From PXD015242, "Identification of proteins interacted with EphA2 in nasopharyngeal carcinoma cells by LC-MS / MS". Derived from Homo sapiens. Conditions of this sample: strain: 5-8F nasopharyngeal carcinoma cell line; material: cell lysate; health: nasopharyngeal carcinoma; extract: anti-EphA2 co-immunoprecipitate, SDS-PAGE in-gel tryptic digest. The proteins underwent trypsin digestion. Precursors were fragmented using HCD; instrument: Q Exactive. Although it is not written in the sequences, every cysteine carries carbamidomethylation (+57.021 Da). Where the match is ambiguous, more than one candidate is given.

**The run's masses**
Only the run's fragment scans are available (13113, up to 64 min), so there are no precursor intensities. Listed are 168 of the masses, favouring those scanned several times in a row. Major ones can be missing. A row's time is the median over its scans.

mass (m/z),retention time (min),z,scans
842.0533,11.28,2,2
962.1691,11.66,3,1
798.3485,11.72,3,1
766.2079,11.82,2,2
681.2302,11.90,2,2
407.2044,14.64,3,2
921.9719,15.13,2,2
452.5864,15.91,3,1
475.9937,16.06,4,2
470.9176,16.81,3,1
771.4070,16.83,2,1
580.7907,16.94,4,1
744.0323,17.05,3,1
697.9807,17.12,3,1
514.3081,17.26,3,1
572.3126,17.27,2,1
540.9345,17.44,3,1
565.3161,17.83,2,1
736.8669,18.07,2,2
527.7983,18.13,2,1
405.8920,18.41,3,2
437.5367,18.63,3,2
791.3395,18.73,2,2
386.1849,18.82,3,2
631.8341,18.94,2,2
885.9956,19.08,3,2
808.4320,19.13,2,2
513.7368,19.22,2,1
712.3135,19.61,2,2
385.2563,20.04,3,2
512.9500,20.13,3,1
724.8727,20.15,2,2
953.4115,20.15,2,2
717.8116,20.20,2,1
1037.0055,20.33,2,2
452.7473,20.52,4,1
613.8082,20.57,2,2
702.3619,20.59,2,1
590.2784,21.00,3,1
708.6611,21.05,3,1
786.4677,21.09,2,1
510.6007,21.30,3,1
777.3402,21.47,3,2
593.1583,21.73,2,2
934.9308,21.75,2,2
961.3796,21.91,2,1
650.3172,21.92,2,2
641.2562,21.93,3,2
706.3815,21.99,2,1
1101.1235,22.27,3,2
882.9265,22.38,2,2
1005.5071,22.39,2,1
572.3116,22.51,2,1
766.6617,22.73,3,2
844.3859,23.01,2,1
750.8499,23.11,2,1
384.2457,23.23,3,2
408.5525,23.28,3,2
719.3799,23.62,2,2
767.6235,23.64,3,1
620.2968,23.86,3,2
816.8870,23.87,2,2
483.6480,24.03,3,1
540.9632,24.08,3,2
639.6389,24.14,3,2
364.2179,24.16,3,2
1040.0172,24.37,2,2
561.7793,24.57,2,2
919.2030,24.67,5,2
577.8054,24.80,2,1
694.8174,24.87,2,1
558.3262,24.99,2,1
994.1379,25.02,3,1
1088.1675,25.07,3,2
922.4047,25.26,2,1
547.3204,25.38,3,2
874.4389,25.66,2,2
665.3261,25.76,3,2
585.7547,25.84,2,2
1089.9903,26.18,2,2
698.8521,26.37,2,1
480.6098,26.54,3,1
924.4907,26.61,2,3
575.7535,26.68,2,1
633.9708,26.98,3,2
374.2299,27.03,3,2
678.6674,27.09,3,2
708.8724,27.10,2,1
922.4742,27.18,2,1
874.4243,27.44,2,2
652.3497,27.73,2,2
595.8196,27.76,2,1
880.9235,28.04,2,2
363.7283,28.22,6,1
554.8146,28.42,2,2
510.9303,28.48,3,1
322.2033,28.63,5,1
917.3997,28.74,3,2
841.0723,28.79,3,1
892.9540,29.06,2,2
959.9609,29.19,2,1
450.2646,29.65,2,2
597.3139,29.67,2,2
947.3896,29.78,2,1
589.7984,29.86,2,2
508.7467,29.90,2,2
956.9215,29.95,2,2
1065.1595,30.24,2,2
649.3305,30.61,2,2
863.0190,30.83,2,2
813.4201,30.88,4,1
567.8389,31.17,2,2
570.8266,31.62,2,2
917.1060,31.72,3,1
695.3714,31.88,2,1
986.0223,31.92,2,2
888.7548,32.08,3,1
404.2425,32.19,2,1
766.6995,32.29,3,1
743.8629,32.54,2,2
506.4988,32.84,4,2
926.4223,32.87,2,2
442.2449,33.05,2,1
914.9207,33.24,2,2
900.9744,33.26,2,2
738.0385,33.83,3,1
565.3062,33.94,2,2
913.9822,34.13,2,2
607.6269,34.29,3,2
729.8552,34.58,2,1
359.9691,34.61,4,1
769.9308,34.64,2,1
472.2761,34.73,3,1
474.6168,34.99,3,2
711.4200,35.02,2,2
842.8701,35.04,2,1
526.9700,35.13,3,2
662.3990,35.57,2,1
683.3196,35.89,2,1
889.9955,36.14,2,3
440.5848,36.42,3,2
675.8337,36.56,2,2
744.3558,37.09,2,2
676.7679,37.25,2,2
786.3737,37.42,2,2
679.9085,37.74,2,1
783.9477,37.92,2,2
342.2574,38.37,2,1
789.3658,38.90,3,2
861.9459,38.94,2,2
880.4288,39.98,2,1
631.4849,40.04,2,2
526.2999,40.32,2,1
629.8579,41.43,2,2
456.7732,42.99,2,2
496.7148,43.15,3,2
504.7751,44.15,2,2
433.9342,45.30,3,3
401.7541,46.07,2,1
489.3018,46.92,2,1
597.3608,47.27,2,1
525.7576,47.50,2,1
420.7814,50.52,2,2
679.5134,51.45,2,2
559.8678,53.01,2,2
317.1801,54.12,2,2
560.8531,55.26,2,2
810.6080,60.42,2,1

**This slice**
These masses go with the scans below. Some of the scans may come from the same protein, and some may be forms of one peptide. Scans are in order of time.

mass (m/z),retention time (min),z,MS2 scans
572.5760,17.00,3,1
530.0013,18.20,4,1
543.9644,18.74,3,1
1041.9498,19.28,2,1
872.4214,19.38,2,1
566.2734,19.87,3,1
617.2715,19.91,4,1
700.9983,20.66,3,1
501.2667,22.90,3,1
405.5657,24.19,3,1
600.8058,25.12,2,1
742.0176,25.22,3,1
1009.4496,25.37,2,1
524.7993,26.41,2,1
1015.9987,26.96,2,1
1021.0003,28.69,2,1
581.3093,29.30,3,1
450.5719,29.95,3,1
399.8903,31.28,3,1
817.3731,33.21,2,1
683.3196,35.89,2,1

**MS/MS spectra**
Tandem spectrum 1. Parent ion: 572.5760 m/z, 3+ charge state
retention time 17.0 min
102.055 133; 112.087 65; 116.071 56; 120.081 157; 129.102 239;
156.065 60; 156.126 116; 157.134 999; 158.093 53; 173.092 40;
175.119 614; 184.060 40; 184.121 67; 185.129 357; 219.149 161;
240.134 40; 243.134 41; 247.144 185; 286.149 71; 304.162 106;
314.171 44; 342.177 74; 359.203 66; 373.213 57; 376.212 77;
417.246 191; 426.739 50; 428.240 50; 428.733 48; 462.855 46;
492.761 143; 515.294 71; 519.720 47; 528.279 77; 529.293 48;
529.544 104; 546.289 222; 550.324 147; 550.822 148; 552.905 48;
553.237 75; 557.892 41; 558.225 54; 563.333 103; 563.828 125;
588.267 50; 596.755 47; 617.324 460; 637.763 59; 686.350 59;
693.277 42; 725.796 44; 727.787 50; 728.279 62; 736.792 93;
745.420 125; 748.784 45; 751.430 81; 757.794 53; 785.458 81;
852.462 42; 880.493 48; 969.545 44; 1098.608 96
Peak identities: -
Ranked matches: unidentified

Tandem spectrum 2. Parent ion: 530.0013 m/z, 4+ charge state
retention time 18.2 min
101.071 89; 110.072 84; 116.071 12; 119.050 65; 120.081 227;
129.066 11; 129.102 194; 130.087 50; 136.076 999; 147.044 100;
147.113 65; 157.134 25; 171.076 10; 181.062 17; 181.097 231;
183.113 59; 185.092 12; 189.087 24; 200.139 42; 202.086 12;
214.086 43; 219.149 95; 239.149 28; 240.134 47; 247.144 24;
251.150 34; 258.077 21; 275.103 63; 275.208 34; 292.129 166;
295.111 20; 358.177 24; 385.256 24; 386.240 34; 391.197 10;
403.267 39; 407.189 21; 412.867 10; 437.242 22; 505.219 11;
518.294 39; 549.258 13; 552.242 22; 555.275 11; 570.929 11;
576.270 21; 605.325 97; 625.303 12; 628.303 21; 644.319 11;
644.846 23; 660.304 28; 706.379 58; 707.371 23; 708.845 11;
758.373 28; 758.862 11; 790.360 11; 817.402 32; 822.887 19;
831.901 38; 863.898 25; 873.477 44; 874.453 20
Peak identities: y1 +K (147.113) | y2 +K (275.208) | y3 +Q (403.267) | y4 +D (518.294) | y5 +S (605.325) | y6 +T (706.379) | y11++ (660.304) | y13++ +M[+15.9949]L (790.360) | y14++ +F (863.898) | y14+++ (576.270) | b2 +YQ (292.129) | b3 +V (391.197) | y1-H2O (129.102) | y1-NH3 (130.087) | y3-H2O (385.256) | y3-NH3 (386.240) | y7-NH3 (817.402) | y11-CH4SO++ (628.303) | y14-CH4SO++ (831.901) | b2-NH3 (275.103) | int TS-H2O (171.076) | int TS (189.087) | int VF-CO (219.149) | int VF (247.144) | int LH (251.150) | int FM[+15.9949] (295.111) | immonium Q (101.071) | immonium H (110.072) | immonium F (120.081) | immonium Y (136.076)
Ranked matches:
#1 YQVFM[+15.9949]LHSNM[+15.9949]QTSDQKK (prob. 99%)

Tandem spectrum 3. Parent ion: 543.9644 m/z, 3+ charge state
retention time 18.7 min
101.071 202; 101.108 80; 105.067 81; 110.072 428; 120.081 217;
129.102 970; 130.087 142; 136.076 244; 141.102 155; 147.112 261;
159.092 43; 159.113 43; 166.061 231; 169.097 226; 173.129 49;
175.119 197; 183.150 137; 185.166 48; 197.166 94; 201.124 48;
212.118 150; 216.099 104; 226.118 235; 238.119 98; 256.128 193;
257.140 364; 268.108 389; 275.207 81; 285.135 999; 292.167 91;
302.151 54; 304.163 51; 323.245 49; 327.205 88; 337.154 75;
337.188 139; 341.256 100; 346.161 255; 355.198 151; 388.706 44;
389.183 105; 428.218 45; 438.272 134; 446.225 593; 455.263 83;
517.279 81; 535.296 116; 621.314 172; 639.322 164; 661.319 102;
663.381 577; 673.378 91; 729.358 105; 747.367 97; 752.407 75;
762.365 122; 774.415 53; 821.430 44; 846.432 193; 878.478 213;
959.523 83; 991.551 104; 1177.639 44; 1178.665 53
Peak identities: y1 +K (147.112) | y2 +K (275.207) | y3 +Y (438.272) | y5 +PQ (663.381) | y7 +SQ (878.478) | y8 +L (991.551) | y10 +SV (1177.639) | y12++ +PA (673.378) | b2 +FH (285.135) | b6 (639.322) | b7 +L (752.407) | y1-H2O (129.102) | y1-NH3 (130.087) | y6-NH3 (774.415) | b6-H2O (621.314) | b8-H2O (821.430) | a2 (257.140) | int PAS-H2O (238.119) | int PAS (256.128) | int PASV (355.198) | int PQY (389.183) | int PQYK (517.279) | immonium Q (101.071) | immonium K (101.108) | immonium H (110.072) | immonium F (120.081) | immonium Y (136.076)
Ranked matches:
#1 FHPASVLSQPQYKK (prob. 99%)

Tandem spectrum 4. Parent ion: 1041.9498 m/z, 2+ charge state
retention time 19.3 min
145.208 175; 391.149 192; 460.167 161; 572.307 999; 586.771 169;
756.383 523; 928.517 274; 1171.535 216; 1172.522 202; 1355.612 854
Peak identities: y6 (572.307) | y8 +PS (756.383) | y12 (1171.535) | y14 +PS (1355.612) | b4 (391.149) | b5-H2O (460.167)
Ranked matches:
#1 STDSSSYPSPCASPSPPSSGK (prob. 90%)

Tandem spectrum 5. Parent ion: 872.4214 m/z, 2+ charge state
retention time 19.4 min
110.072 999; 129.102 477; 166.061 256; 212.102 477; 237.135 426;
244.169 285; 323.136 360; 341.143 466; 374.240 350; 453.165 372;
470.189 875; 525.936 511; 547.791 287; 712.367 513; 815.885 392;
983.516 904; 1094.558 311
Peak identities: y3 +LNK (374.240) | y6 +NSH (712.367) | y9 +GTL (983.516) | b2 +NP (212.102) | b3 +E (341.143) | b4 +E (470.189) | y1-H2O (129.102) | y10-NH3 (1094.558) | y10-NH3++ (547.791) | b3-H2O (323.136) | b4-NH3 (453.165) | immonium H (110.072)
Ranked matches:
#1 NPEEYQGTLNSHLNK (prob. 90%)

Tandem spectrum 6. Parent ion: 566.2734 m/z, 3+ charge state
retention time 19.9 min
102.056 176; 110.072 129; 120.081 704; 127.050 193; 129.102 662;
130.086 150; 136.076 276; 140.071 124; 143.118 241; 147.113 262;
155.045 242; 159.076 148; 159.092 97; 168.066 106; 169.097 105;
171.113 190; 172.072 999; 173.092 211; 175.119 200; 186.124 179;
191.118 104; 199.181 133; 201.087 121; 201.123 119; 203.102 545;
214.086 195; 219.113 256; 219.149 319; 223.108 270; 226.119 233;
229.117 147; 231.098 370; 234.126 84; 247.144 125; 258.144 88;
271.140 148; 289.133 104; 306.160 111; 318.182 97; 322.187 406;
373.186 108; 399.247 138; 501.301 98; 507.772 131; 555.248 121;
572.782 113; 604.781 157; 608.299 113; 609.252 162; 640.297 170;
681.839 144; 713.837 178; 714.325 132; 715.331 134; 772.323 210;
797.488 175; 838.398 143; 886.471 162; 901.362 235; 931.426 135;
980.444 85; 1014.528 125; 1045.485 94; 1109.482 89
Peak identities: y1 +K (147.113) | y8 (980.444) | y9 +E (1109.482) | y9++ (555.248) | y10++ +V (604.781) | y11++ +A (640.297) | y12++ +F (713.837) | b2 +GN (172.072) | b3 +V (271.140) | y1-H2O (129.102) | y1-NH3 (130.086) | y9-CH4SO (1045.485) | y10-CH4SO++ (572.782) | y11-CH4SO++ (608.299) | y12-CH4SO++ (681.839) | b2-NH3 (155.045) | int VFA (318.182) | immonium E (102.056) | immonium F (120.081)
Ranked matches:
#1 GNVFAVEAENREM[+15.9949]SK (prob. 99%)

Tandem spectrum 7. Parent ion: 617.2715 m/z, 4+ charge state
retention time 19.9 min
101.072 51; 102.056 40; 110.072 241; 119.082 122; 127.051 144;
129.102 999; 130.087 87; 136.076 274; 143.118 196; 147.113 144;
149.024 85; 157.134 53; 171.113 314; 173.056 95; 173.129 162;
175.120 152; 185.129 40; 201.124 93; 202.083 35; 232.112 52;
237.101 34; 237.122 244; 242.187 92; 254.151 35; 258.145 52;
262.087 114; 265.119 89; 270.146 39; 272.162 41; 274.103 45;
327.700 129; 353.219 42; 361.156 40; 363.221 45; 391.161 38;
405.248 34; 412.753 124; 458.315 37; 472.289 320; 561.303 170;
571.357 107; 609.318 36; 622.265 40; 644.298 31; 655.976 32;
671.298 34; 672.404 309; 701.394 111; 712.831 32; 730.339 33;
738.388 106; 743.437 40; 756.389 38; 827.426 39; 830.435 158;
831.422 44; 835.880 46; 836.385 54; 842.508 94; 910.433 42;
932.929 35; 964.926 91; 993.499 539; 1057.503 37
Peak identities: -
Ranked matches: not identified

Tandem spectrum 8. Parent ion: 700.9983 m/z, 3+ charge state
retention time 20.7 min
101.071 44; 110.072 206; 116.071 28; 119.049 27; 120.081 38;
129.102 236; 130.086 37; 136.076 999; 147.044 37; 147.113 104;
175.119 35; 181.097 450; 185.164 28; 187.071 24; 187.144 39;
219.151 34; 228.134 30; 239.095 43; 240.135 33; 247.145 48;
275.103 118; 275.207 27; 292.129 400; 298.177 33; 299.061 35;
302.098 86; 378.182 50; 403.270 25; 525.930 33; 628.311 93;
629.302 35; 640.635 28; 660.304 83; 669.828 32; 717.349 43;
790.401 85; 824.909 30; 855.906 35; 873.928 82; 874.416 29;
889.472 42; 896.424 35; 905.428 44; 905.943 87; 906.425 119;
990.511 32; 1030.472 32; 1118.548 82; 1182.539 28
Compared with scan 2, this peptide measures about 16.00 Da lighter. Shared peaks include that scan's b2, y1, y2, y3 and y11++. Moved by the same mass, divided by the ion's charge: that scan's y14++ to 855.906.
Peak identities: y1 +K (147.113) | y2 +K (275.207) | y3 +Q (403.270) | y10 (1182.539) | y11++ +H (660.304) | y14++ +FML (855.906) | y15++ +V (905.428) | b2 +YQ (292.129) | y1-H2O (129.102) | y1-NH3 (130.086) | y10-CH4SO (1118.548) | y15-H2O++ (896.424) | b2-NH3 (275.103) | int VF-CO (219.151) | int QV (228.134) | int VF (247.145) | int VFM (378.182) | immonium Q (101.071) | immonium H (110.072) | immonium F (120.081) | immonium Y (136.076)
Ranked matches:
#1 YQVFMLHSNM[+15.9949]QTSDQKK (prob. 90%)

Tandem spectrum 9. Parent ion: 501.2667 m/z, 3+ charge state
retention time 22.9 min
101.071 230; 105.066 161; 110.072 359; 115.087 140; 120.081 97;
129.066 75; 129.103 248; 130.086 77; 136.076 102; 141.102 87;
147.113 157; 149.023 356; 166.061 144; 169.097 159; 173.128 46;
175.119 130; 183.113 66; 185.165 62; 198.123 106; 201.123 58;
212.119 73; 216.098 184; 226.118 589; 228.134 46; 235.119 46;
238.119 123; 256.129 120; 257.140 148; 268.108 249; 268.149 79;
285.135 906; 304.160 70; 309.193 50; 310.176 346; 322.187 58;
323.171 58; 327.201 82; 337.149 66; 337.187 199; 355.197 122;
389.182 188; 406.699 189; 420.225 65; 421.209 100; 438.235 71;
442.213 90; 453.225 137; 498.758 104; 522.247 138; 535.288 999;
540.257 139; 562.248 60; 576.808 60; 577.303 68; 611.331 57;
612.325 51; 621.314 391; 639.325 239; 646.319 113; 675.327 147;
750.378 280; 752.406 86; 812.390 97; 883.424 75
Compared with scan 3, the neutral mass is about 128.09 Da lighter. Shared peaks include that scan's b2, b6, b7 and y1. Moved by the same mass: scan 3's y3 to 310.176 (y2 here), y5 to 535.288 (y4 here), y7 to 750.378 (y6 here).
Peak identities: y1 +K (147.113) | y2 +Y (310.176) | y3 +Q (438.235) | y4 +P (535.288) | y4++ (268.149) | y6 +SQ (750.378) | b2 +FH (285.135) | b4 +PA (453.225) | b5 +S (540.257) | b6 +V (639.325) | b7 +L (752.406) | b8++ +S (420.225) | y1-H2O (129.103) | y1-NH3 (130.086) | y3-NH3 (421.209) | y5-NH3 (646.319) | b5-H2O (522.247) | b6-H2O (621.314) | a2 (257.140) | a6 (611.331) | int PA-CO (141.102) | int PA (169.097) | int LS-CO (173.128) | int LS-H2O (183.113) | int QP-CO (198.123) | int LS (201.123) | int SQ (216.098) | int QP (226.118) | int HP (235.119) | int PAS-H2O (238.119) | int PAS (256.129) | int PASV (355.197) | int PQY (389.182) | immonium Q (101.071) | immonium H (110.072) | immonium F (120.081) | immonium Y (136.076)
Ranked matches:
#1 FHPASVLSQPQYK (prob. 99%)

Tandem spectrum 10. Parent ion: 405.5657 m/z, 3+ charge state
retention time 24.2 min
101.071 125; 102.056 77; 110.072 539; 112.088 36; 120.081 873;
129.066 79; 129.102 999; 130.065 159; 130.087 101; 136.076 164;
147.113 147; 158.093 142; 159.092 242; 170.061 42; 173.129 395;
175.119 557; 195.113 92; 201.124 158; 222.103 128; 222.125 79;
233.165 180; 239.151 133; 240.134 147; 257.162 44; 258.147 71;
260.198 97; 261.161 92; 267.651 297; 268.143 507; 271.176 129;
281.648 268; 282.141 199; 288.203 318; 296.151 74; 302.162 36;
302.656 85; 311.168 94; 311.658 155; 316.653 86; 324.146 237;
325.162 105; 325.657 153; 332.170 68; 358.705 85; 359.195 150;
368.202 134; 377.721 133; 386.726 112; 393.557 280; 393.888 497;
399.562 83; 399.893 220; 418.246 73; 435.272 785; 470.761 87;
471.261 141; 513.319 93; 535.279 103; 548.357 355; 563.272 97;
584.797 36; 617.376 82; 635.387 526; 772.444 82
Peak identities: y1 +R (175.119) | y2 +L (288.203) | y3 +F (435.272) | y4 +L (548.357) | y5 +S (635.387) | y6 +H (772.444) | y6++ (386.726) | b2 +QK (257.162) | b3++ +W (222.125) | y1-NH3 (158.093) | y2-NH3 (271.176) | y3-NH3 (418.246) | y5-H2O (617.376) | y6-H2O++ (377.721) | y7-H2O++ (470.761) | b2-H2O (239.151) | b2-NH3 (240.134) | b2-H2O++ (120.081) | b4-NH3 (563.272) | b4-H2O++ (281.648) | b4-NH3++ (282.141) | b5-H2O++ (325.162) | b5-NH3++ (325.657) | a1 (101.071) | precursor-H2O+++ (399.562) | precursor-NH3+++ (399.893) | int SL-CO (173.129) | int SL (201.124) | int LF-CO (233.165) | int LF (261.161) | int WH-CO (296.151) | int WH (324.146) | immonium H (110.072) | immonium R-NH3 (112.088) | immonium W (159.092)
Ranked matches:
#1 QKWHSLFLR (prob. 99%)

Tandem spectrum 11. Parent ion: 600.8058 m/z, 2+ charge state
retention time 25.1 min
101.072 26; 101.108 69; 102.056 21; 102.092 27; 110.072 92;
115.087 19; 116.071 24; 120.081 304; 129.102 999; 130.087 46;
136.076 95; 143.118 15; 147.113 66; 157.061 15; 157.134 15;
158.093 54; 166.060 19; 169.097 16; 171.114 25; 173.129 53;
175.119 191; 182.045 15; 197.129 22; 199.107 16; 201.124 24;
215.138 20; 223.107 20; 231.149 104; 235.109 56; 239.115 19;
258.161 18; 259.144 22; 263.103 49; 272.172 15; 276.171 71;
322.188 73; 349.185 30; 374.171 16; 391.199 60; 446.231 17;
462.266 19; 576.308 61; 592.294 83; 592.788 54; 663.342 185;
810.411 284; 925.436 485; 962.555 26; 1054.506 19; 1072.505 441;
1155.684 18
Peak identities: y1 +R (175.119) | y3 +SS (349.185) | y4 +L (462.266) | y5 +N (576.308) | y6 +S (663.342) | y7 +F (810.411) | y8 +D (925.436) | y9 +F (1072.505) | b2 +KF (276.171) | b3 +D (391.199) | y1-NH3 (158.093) | b2-H2O (258.161) | b2-NH3 (259.144) | b3-NH3 (374.171) | a1 (101.108) | precursor-NH3++ (592.294) | int LS-CO (173.129) | int LS (201.124) | int FS (235.109) | int FD (263.103) | immonium F (120.081)
Ranked matches:
#1 KFDFSNLSSR (prob. 99%)

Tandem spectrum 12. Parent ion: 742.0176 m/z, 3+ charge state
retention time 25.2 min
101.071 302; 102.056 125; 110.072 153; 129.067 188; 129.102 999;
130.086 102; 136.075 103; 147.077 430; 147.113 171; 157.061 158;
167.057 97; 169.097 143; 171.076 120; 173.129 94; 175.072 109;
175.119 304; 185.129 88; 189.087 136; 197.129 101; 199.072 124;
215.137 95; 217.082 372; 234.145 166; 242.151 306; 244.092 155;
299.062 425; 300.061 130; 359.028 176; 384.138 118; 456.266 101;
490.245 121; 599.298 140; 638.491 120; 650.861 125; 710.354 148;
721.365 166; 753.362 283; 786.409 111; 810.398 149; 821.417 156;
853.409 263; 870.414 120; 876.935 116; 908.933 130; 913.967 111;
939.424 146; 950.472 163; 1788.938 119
Peak identities: y1 +K (147.113) | y2 +S (234.145) | y7 (786.409) | y12++ (753.362) | b2 +SS (175.072) | y1-H2O (129.102) | y1-NH3 (130.086) | y12-CH4SO++ (721.365) | y15-NH3++ (908.933) | b2-H2O (157.061) | b3-H2O (244.092) | a2 (147.077) | immonium Q (101.071) | immonium E (102.056)
Ranked matches:
#1 SSSEQSLTEM[+15.9949]WRPNNNLSK (prob. 90%)

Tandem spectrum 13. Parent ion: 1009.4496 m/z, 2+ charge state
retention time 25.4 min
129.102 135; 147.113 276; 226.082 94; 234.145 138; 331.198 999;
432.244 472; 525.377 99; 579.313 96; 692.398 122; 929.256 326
Peak identities: y1 +K (147.113) | y2 +S (234.145) | y3 +P (331.198) | y4 +T (432.244) | y5 +F (579.313) | y6 +L (692.398) | y1-H2O (129.102) | b2-H2O (226.082)
Ranked matches:
#1 ENNSGM[+15.9949]NSM[+15.9949]ETVLFTPSK (prob. 90%)

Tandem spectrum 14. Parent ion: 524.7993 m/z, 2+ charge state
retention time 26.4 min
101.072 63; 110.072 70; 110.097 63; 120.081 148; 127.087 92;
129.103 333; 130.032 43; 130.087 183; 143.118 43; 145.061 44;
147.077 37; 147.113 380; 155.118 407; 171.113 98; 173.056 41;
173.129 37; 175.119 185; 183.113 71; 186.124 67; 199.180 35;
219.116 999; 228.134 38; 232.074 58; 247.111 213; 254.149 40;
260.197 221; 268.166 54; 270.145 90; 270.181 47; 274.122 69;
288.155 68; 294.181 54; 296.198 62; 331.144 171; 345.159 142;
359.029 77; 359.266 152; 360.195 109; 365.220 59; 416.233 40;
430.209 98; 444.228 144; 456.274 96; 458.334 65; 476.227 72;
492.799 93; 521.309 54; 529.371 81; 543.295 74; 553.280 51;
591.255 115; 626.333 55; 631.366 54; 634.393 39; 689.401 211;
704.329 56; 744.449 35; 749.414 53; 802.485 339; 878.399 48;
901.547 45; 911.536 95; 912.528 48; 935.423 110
Peak identities: y1 +K (147.113) | y2 +L (260.197) | y3 +V (359.266) | y4 +V (458.334) | y5 +A (529.371) | y6 +C (689.401) | y7 +L (802.485) | y8 +V (901.547) | b2 +M[+15.9949]V (247.111) | b3 +L (360.195) | y1-H2O (129.103) | y1-NH3 (130.087) | b2-CH4SO (183.113) | b3-CH4SO (296.198) | b6-CH4SO (626.333) | a2 (219.116) | precursor-CH4SO++ (492.799) | int AV-CO (143.118) | int AV (171.113) | int CA (232.074) | int AVV (270.181) | int LC (274.122) | int CAV (331.144) | int LCA (345.159) | int CAVV (430.209) | int VLCA (444.228)
Ranked matches:
#1 M[+15.9949]VLCAVVLK (prob. 99%)

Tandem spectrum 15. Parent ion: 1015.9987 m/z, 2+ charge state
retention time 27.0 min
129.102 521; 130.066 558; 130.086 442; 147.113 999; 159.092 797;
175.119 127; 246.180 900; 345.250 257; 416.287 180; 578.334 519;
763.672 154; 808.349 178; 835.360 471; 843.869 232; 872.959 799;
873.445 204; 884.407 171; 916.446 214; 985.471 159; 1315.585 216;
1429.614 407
Peak identities: y1 +K (147.113) | y2 +V (246.180) | y3 +V (345.250) | y4 +A (416.287) | y15++ (872.959) | b9 (884.407) | b10 +T (985.471) | b13 +NSE (1315.585) | b14 +N (1429.614) | b15++ +W (808.349) | b16++ +A (843.869) | y1-H2O (129.102) | y1-NH3 (130.086) | b16-NH3++ (835.360) | immonium W (159.092)
Ranked matches:
#1 GGGDIRDVNTNSENWAVVK (prob. 99%)

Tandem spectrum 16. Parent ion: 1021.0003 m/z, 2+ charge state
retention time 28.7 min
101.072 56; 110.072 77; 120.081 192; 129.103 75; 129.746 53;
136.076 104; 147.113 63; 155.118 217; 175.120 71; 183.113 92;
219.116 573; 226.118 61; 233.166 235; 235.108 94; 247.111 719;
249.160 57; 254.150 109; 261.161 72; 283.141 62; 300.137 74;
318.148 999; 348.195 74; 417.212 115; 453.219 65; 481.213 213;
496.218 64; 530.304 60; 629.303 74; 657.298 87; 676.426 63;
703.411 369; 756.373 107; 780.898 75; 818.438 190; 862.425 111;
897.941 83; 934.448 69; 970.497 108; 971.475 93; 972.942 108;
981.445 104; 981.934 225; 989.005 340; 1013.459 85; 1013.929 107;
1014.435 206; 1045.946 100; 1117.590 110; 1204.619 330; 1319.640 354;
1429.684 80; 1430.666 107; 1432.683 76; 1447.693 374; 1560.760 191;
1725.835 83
Peak identities: y1 +K (147.113) | y6 (703.411) | y7 +D (818.438) | y10 +ALD (1117.590) | y11 +S (1204.619) | y12 +D (1319.640) | y13 +Q (1447.693) | y14++ +L (780.898) | y15++ +Y (862.425) | y16++ +A (897.941) | b2 +M[+15.9949]V (247.111) | b3 +A (318.148) | b4 +Y (481.213) | y1-H2O (129.103) | y13-H2O (1429.684) | y13-NH3 (1430.666) | b2-CH4SO (183.113) | b3-CH4SO (254.150) | b3-H2O (300.137) | b4-CH4SO (417.212) | a2 (219.116) | a4 (453.219) | precursor-CH4SO++ (989.005) | int AY (235.108) | immonium Q (101.072) | immonium Y (136.076)
Ranked matches:
#1 M[+15.9949]VAYLQDSALDDERLASK (prob. 99%)

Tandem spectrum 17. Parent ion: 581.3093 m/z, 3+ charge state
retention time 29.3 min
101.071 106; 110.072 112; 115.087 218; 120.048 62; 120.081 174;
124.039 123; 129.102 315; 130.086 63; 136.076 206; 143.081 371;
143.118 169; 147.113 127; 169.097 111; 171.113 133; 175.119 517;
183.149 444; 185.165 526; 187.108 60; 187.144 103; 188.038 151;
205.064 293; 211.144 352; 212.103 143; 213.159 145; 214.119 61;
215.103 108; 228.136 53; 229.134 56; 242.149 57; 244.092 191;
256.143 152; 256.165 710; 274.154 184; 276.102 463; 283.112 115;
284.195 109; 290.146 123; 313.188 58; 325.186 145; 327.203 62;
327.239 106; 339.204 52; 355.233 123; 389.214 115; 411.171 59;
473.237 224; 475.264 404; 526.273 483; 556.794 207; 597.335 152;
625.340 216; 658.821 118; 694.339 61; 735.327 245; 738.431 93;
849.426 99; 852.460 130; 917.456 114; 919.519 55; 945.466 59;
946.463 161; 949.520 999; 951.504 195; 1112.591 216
Peak identities: y1 +R (175.119) | y2 +D (290.146) | y3 +V (389.214) | y4 +H (526.273) | y5 +V (625.340) | y6 +L (738.431) | y7 +N (852.460) | y8 +P (949.520) | y8++ (475.264) | y9 +Y (1112.591) | y9++ (556.794) | y11++ +GM[+15.9949] (658.821) | y12++ +A (694.339) | b2 +AA (143.081) | b3 +L (256.165) | b4 +V (355.233) | a2 (115.087) | a4 (327.239) | int VA-CO (143.118) | int VA (171.113) | int LV-CO (185.165) | int VD-CO (187.108) | int GM[+15.9949] (205.064) | int PN (212.103) | int LV (213.159) | int VD (215.103) | int NL (228.136) | int AGM[+15.9949] (276.102) | int ALV (284.195) | int PNL (325.186) | int NLV (327.203) | immonium H (110.072) | immonium Y (136.076)
Ranked matches:
#1 AALVAGM[+15.9949]YPNLVHVDR (prob. 99%)

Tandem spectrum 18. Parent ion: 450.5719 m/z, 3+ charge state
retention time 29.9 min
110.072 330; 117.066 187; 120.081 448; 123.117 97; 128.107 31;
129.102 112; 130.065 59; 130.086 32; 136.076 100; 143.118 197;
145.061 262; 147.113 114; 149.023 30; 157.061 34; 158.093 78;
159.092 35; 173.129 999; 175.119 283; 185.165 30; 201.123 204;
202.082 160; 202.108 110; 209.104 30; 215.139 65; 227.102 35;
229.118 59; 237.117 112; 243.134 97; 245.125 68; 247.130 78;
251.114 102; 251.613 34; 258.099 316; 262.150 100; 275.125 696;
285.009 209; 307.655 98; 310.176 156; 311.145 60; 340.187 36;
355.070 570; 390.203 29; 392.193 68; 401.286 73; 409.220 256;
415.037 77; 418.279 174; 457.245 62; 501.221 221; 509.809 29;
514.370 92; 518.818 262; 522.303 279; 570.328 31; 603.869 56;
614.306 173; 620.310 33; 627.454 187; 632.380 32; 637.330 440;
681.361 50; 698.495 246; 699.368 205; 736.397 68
Peak identities: y1 +R (175.119) | y2 +S (262.150) | y3 +F (409.220) | y4 +L (522.303) | y5 +D (637.330) | y6 +V (736.397) | b2 +HH (275.125) | b4 +PE (501.221) | b4++ (251.114) | b5 +L (614.306) | b5++ (307.655) | y1-NH3 (158.093) | y2-NH3 (245.125) | y3-NH3 (392.193) | y5-NH3 (620.310) | a2 (247.130) | int PEL (340.187) | immonium H (110.072) | immonium F (120.081)
Ranked matches:
#1 HHPELVDLFSR (prob. 99%)
Probably co-isolated: SGGLGGSHALLLLR (3+), giving b2 (145.061) | b3 (202.082) | y3 (401.286) | y4 (514.370) | y5 (627.454) | y6 (698.495)

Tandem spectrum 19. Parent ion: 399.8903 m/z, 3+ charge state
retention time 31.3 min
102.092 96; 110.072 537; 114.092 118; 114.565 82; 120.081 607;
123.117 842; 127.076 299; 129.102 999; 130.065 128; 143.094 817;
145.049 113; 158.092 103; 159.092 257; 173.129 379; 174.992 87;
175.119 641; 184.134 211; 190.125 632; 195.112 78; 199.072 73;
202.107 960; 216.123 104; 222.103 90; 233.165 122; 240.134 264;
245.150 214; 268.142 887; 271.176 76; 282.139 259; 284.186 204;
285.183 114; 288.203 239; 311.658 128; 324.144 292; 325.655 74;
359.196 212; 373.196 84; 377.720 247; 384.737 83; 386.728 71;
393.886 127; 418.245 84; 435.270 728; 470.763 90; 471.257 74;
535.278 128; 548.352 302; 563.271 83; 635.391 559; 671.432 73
Against scan 10, the neutral mass is about 17.03 Da lighter. Recurring here: scan 10's y1, y2, y3, y4, y5 and y6++. Moved by the same mass: that scan's b2 to 240.134.
Peak identities: y1 +R (175.119) | y2 +L (288.203) | y3 +F (435.270) | y4 +L (548.352) | y5 +S (635.391) | y6++ +H (386.728) | b2 +[-17.0265]-QK (240.134) | b4 +WH (563.271) | b4++ (282.139) | b5++ +S (325.655) | y1-NH3 (158.092) | y2-NH3 (271.176) | y3-NH3 (418.245) | y6-H2O++ (377.720) | y7-H2O++ (470.763) | y7-NH3++ (471.257) | b6-H2O++ (373.196) | a4 (535.278) | precursor-H2O+++ (393.886) | immonium H (110.072) | immonium F (120.081) | immonium W (159.092)
Ranked matches:
#1 [-17.0265]-QKWHSLFLR (prob. 99%)

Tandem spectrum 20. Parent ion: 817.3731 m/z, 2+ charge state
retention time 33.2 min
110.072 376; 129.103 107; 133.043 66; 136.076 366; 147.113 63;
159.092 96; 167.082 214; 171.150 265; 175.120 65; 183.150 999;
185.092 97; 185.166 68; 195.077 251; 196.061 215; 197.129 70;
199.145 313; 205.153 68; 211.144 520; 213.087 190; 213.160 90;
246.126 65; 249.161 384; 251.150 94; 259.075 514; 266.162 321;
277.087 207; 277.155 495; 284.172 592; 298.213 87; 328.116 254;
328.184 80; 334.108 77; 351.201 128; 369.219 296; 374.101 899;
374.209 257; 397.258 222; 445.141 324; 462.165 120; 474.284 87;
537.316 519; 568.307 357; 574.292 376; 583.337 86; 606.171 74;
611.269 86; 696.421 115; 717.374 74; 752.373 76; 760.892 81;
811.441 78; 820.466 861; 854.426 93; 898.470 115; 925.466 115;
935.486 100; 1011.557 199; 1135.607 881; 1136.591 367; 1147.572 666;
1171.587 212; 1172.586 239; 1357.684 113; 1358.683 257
Peak identities: y1 +K (147.113) | y2 +H (284.172) | y3 +L (397.258) | y4 +W (583.337) | y5 +I (696.421) | y6 +D (811.441) | y7 +S (898.470) | y8 +L (1011.557) | y9 +C (1171.587) | b2 +EM[+15.9949] (277.087) | y1-H2O (129.103) | y2-H2O (266.162) | b2-CH4SO (213.087) | b2-H2O (259.075) | b3-CH4SO (328.116) | b3-H2O (374.101) | b4-H2O (445.141) | int M[+15.9949]DA (334.108) | immonium H (110.072) | immonium C(cam) (133.043) | immonium W (159.092) | y9 13C (1172.586)
Ranked matches:
#1 EM[+15.9949]DACLSDIWLHK (prob. 99%)

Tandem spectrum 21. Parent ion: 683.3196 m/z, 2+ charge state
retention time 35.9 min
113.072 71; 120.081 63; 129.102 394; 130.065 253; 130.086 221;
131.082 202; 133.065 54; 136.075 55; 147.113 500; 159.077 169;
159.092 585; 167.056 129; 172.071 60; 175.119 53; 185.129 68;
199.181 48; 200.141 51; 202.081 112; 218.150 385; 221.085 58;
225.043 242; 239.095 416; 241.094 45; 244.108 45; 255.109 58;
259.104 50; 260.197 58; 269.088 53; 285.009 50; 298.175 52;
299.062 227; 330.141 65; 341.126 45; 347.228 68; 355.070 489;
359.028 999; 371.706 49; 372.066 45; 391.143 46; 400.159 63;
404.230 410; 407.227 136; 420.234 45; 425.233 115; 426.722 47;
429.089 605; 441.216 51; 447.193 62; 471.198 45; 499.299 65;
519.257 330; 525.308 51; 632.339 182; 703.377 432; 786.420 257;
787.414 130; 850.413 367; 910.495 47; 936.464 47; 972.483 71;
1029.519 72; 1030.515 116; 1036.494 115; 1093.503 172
Peak identities: y1 +K (147.113) | y2 +A (218.150) | y3 +W (404.230) | y4 +D (519.257) | y5 +L (632.339) | y6 +A (703.377) | y7 +M[+15.9949] (850.413) | y8 +W (1036.494) | b2 +AS (159.077) | b4 +NG (330.141) | y1-H2O (129.102) | y1-NH3 (130.086) | y2-H2O (200.141) | y9-CH4SO (1029.519) | b3-H2O (255.109) | a2 (131.082) | int SNG-H2O (241.094) | int SNG (259.104) | int GWM[+15.9949] (391.143) | int M[+15.9949]ALD (447.193) | immonium W (159.092)
Ranked matches:
#1 ASNGWM[+15.9949]ALDWAK (prob. 99%)

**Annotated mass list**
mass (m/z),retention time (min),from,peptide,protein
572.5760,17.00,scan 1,unknown,-
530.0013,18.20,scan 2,YQVFM[+15.9949]LHSNM[+15.9949]QTSDQKK,YTHDC2
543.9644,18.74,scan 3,FHPASVLSQPQYKK,YTHDC2
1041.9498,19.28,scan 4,STDSSSYPSPCASPSPPSSGK,YTHDC2
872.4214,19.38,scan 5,NPEEYQGTLNSHLNK,IBTK
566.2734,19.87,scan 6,GNVFAVEAENREM[+15.9949]SK,YTHDC2
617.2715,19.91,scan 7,unknown,-
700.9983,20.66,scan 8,YQVFMLHSNM[+15.9949]QTSDQKK,YTHDC2
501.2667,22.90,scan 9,FHPASVLSQPQYK,YTHDC2
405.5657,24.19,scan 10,QKWHSLFLR,YTHDC2
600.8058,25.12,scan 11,KFDFSNLSSR,IBTK
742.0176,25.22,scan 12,SSSEQSLTEM[+15.9949]WRPNNNLSK,JMJD1C
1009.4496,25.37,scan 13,ENNSGM[+15.9949]NSM[+15.9949]ETVLFTPSK,IBTK
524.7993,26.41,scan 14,M[+15.9949]VLCAVVLK,YTHDC2
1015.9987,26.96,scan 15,GGGDIRDVNTNSENWAVVK,YTHDC2
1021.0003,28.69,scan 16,M[+15.9949]VAYLQDSALDDERLASK,GIGYF2
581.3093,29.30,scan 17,AALVAGM[+15.9949]YPNLVHVDR,YTHDC2
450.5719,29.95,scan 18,HHPELVDLFSR,IBTK
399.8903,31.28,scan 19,[-17.0265]-QKWHSLFLR,YTHDC2
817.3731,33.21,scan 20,EM[+15.9949]DACLSDIWLHK,YTHDC2
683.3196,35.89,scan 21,ASNGWM[+15.9949]ALDWAK,YTHDC2

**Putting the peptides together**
- Scans 2, 3, 4, 6, 8, 9, 10, 14, 15, 17, 19, 20 and 21: 11 peptides of 3'-5' RNA helicase YTHDC2 (YTHDC2, Q9H6S0). These scans cover residues 151-165, 468-480, 537-548, 656-672, 844-852, 954-988, 1003-1016, 1128-1136 and 1255-1275 of its 1430 residues.
- Scans 5, 11, 13 and 18: 4 peptides of Inhibitor of Bruton tyrosine kinase (IBTK, Q9P2D0). These scans cover residues 164-174, 656-670, 726-735 and 1167-1184 of its 1353 residues.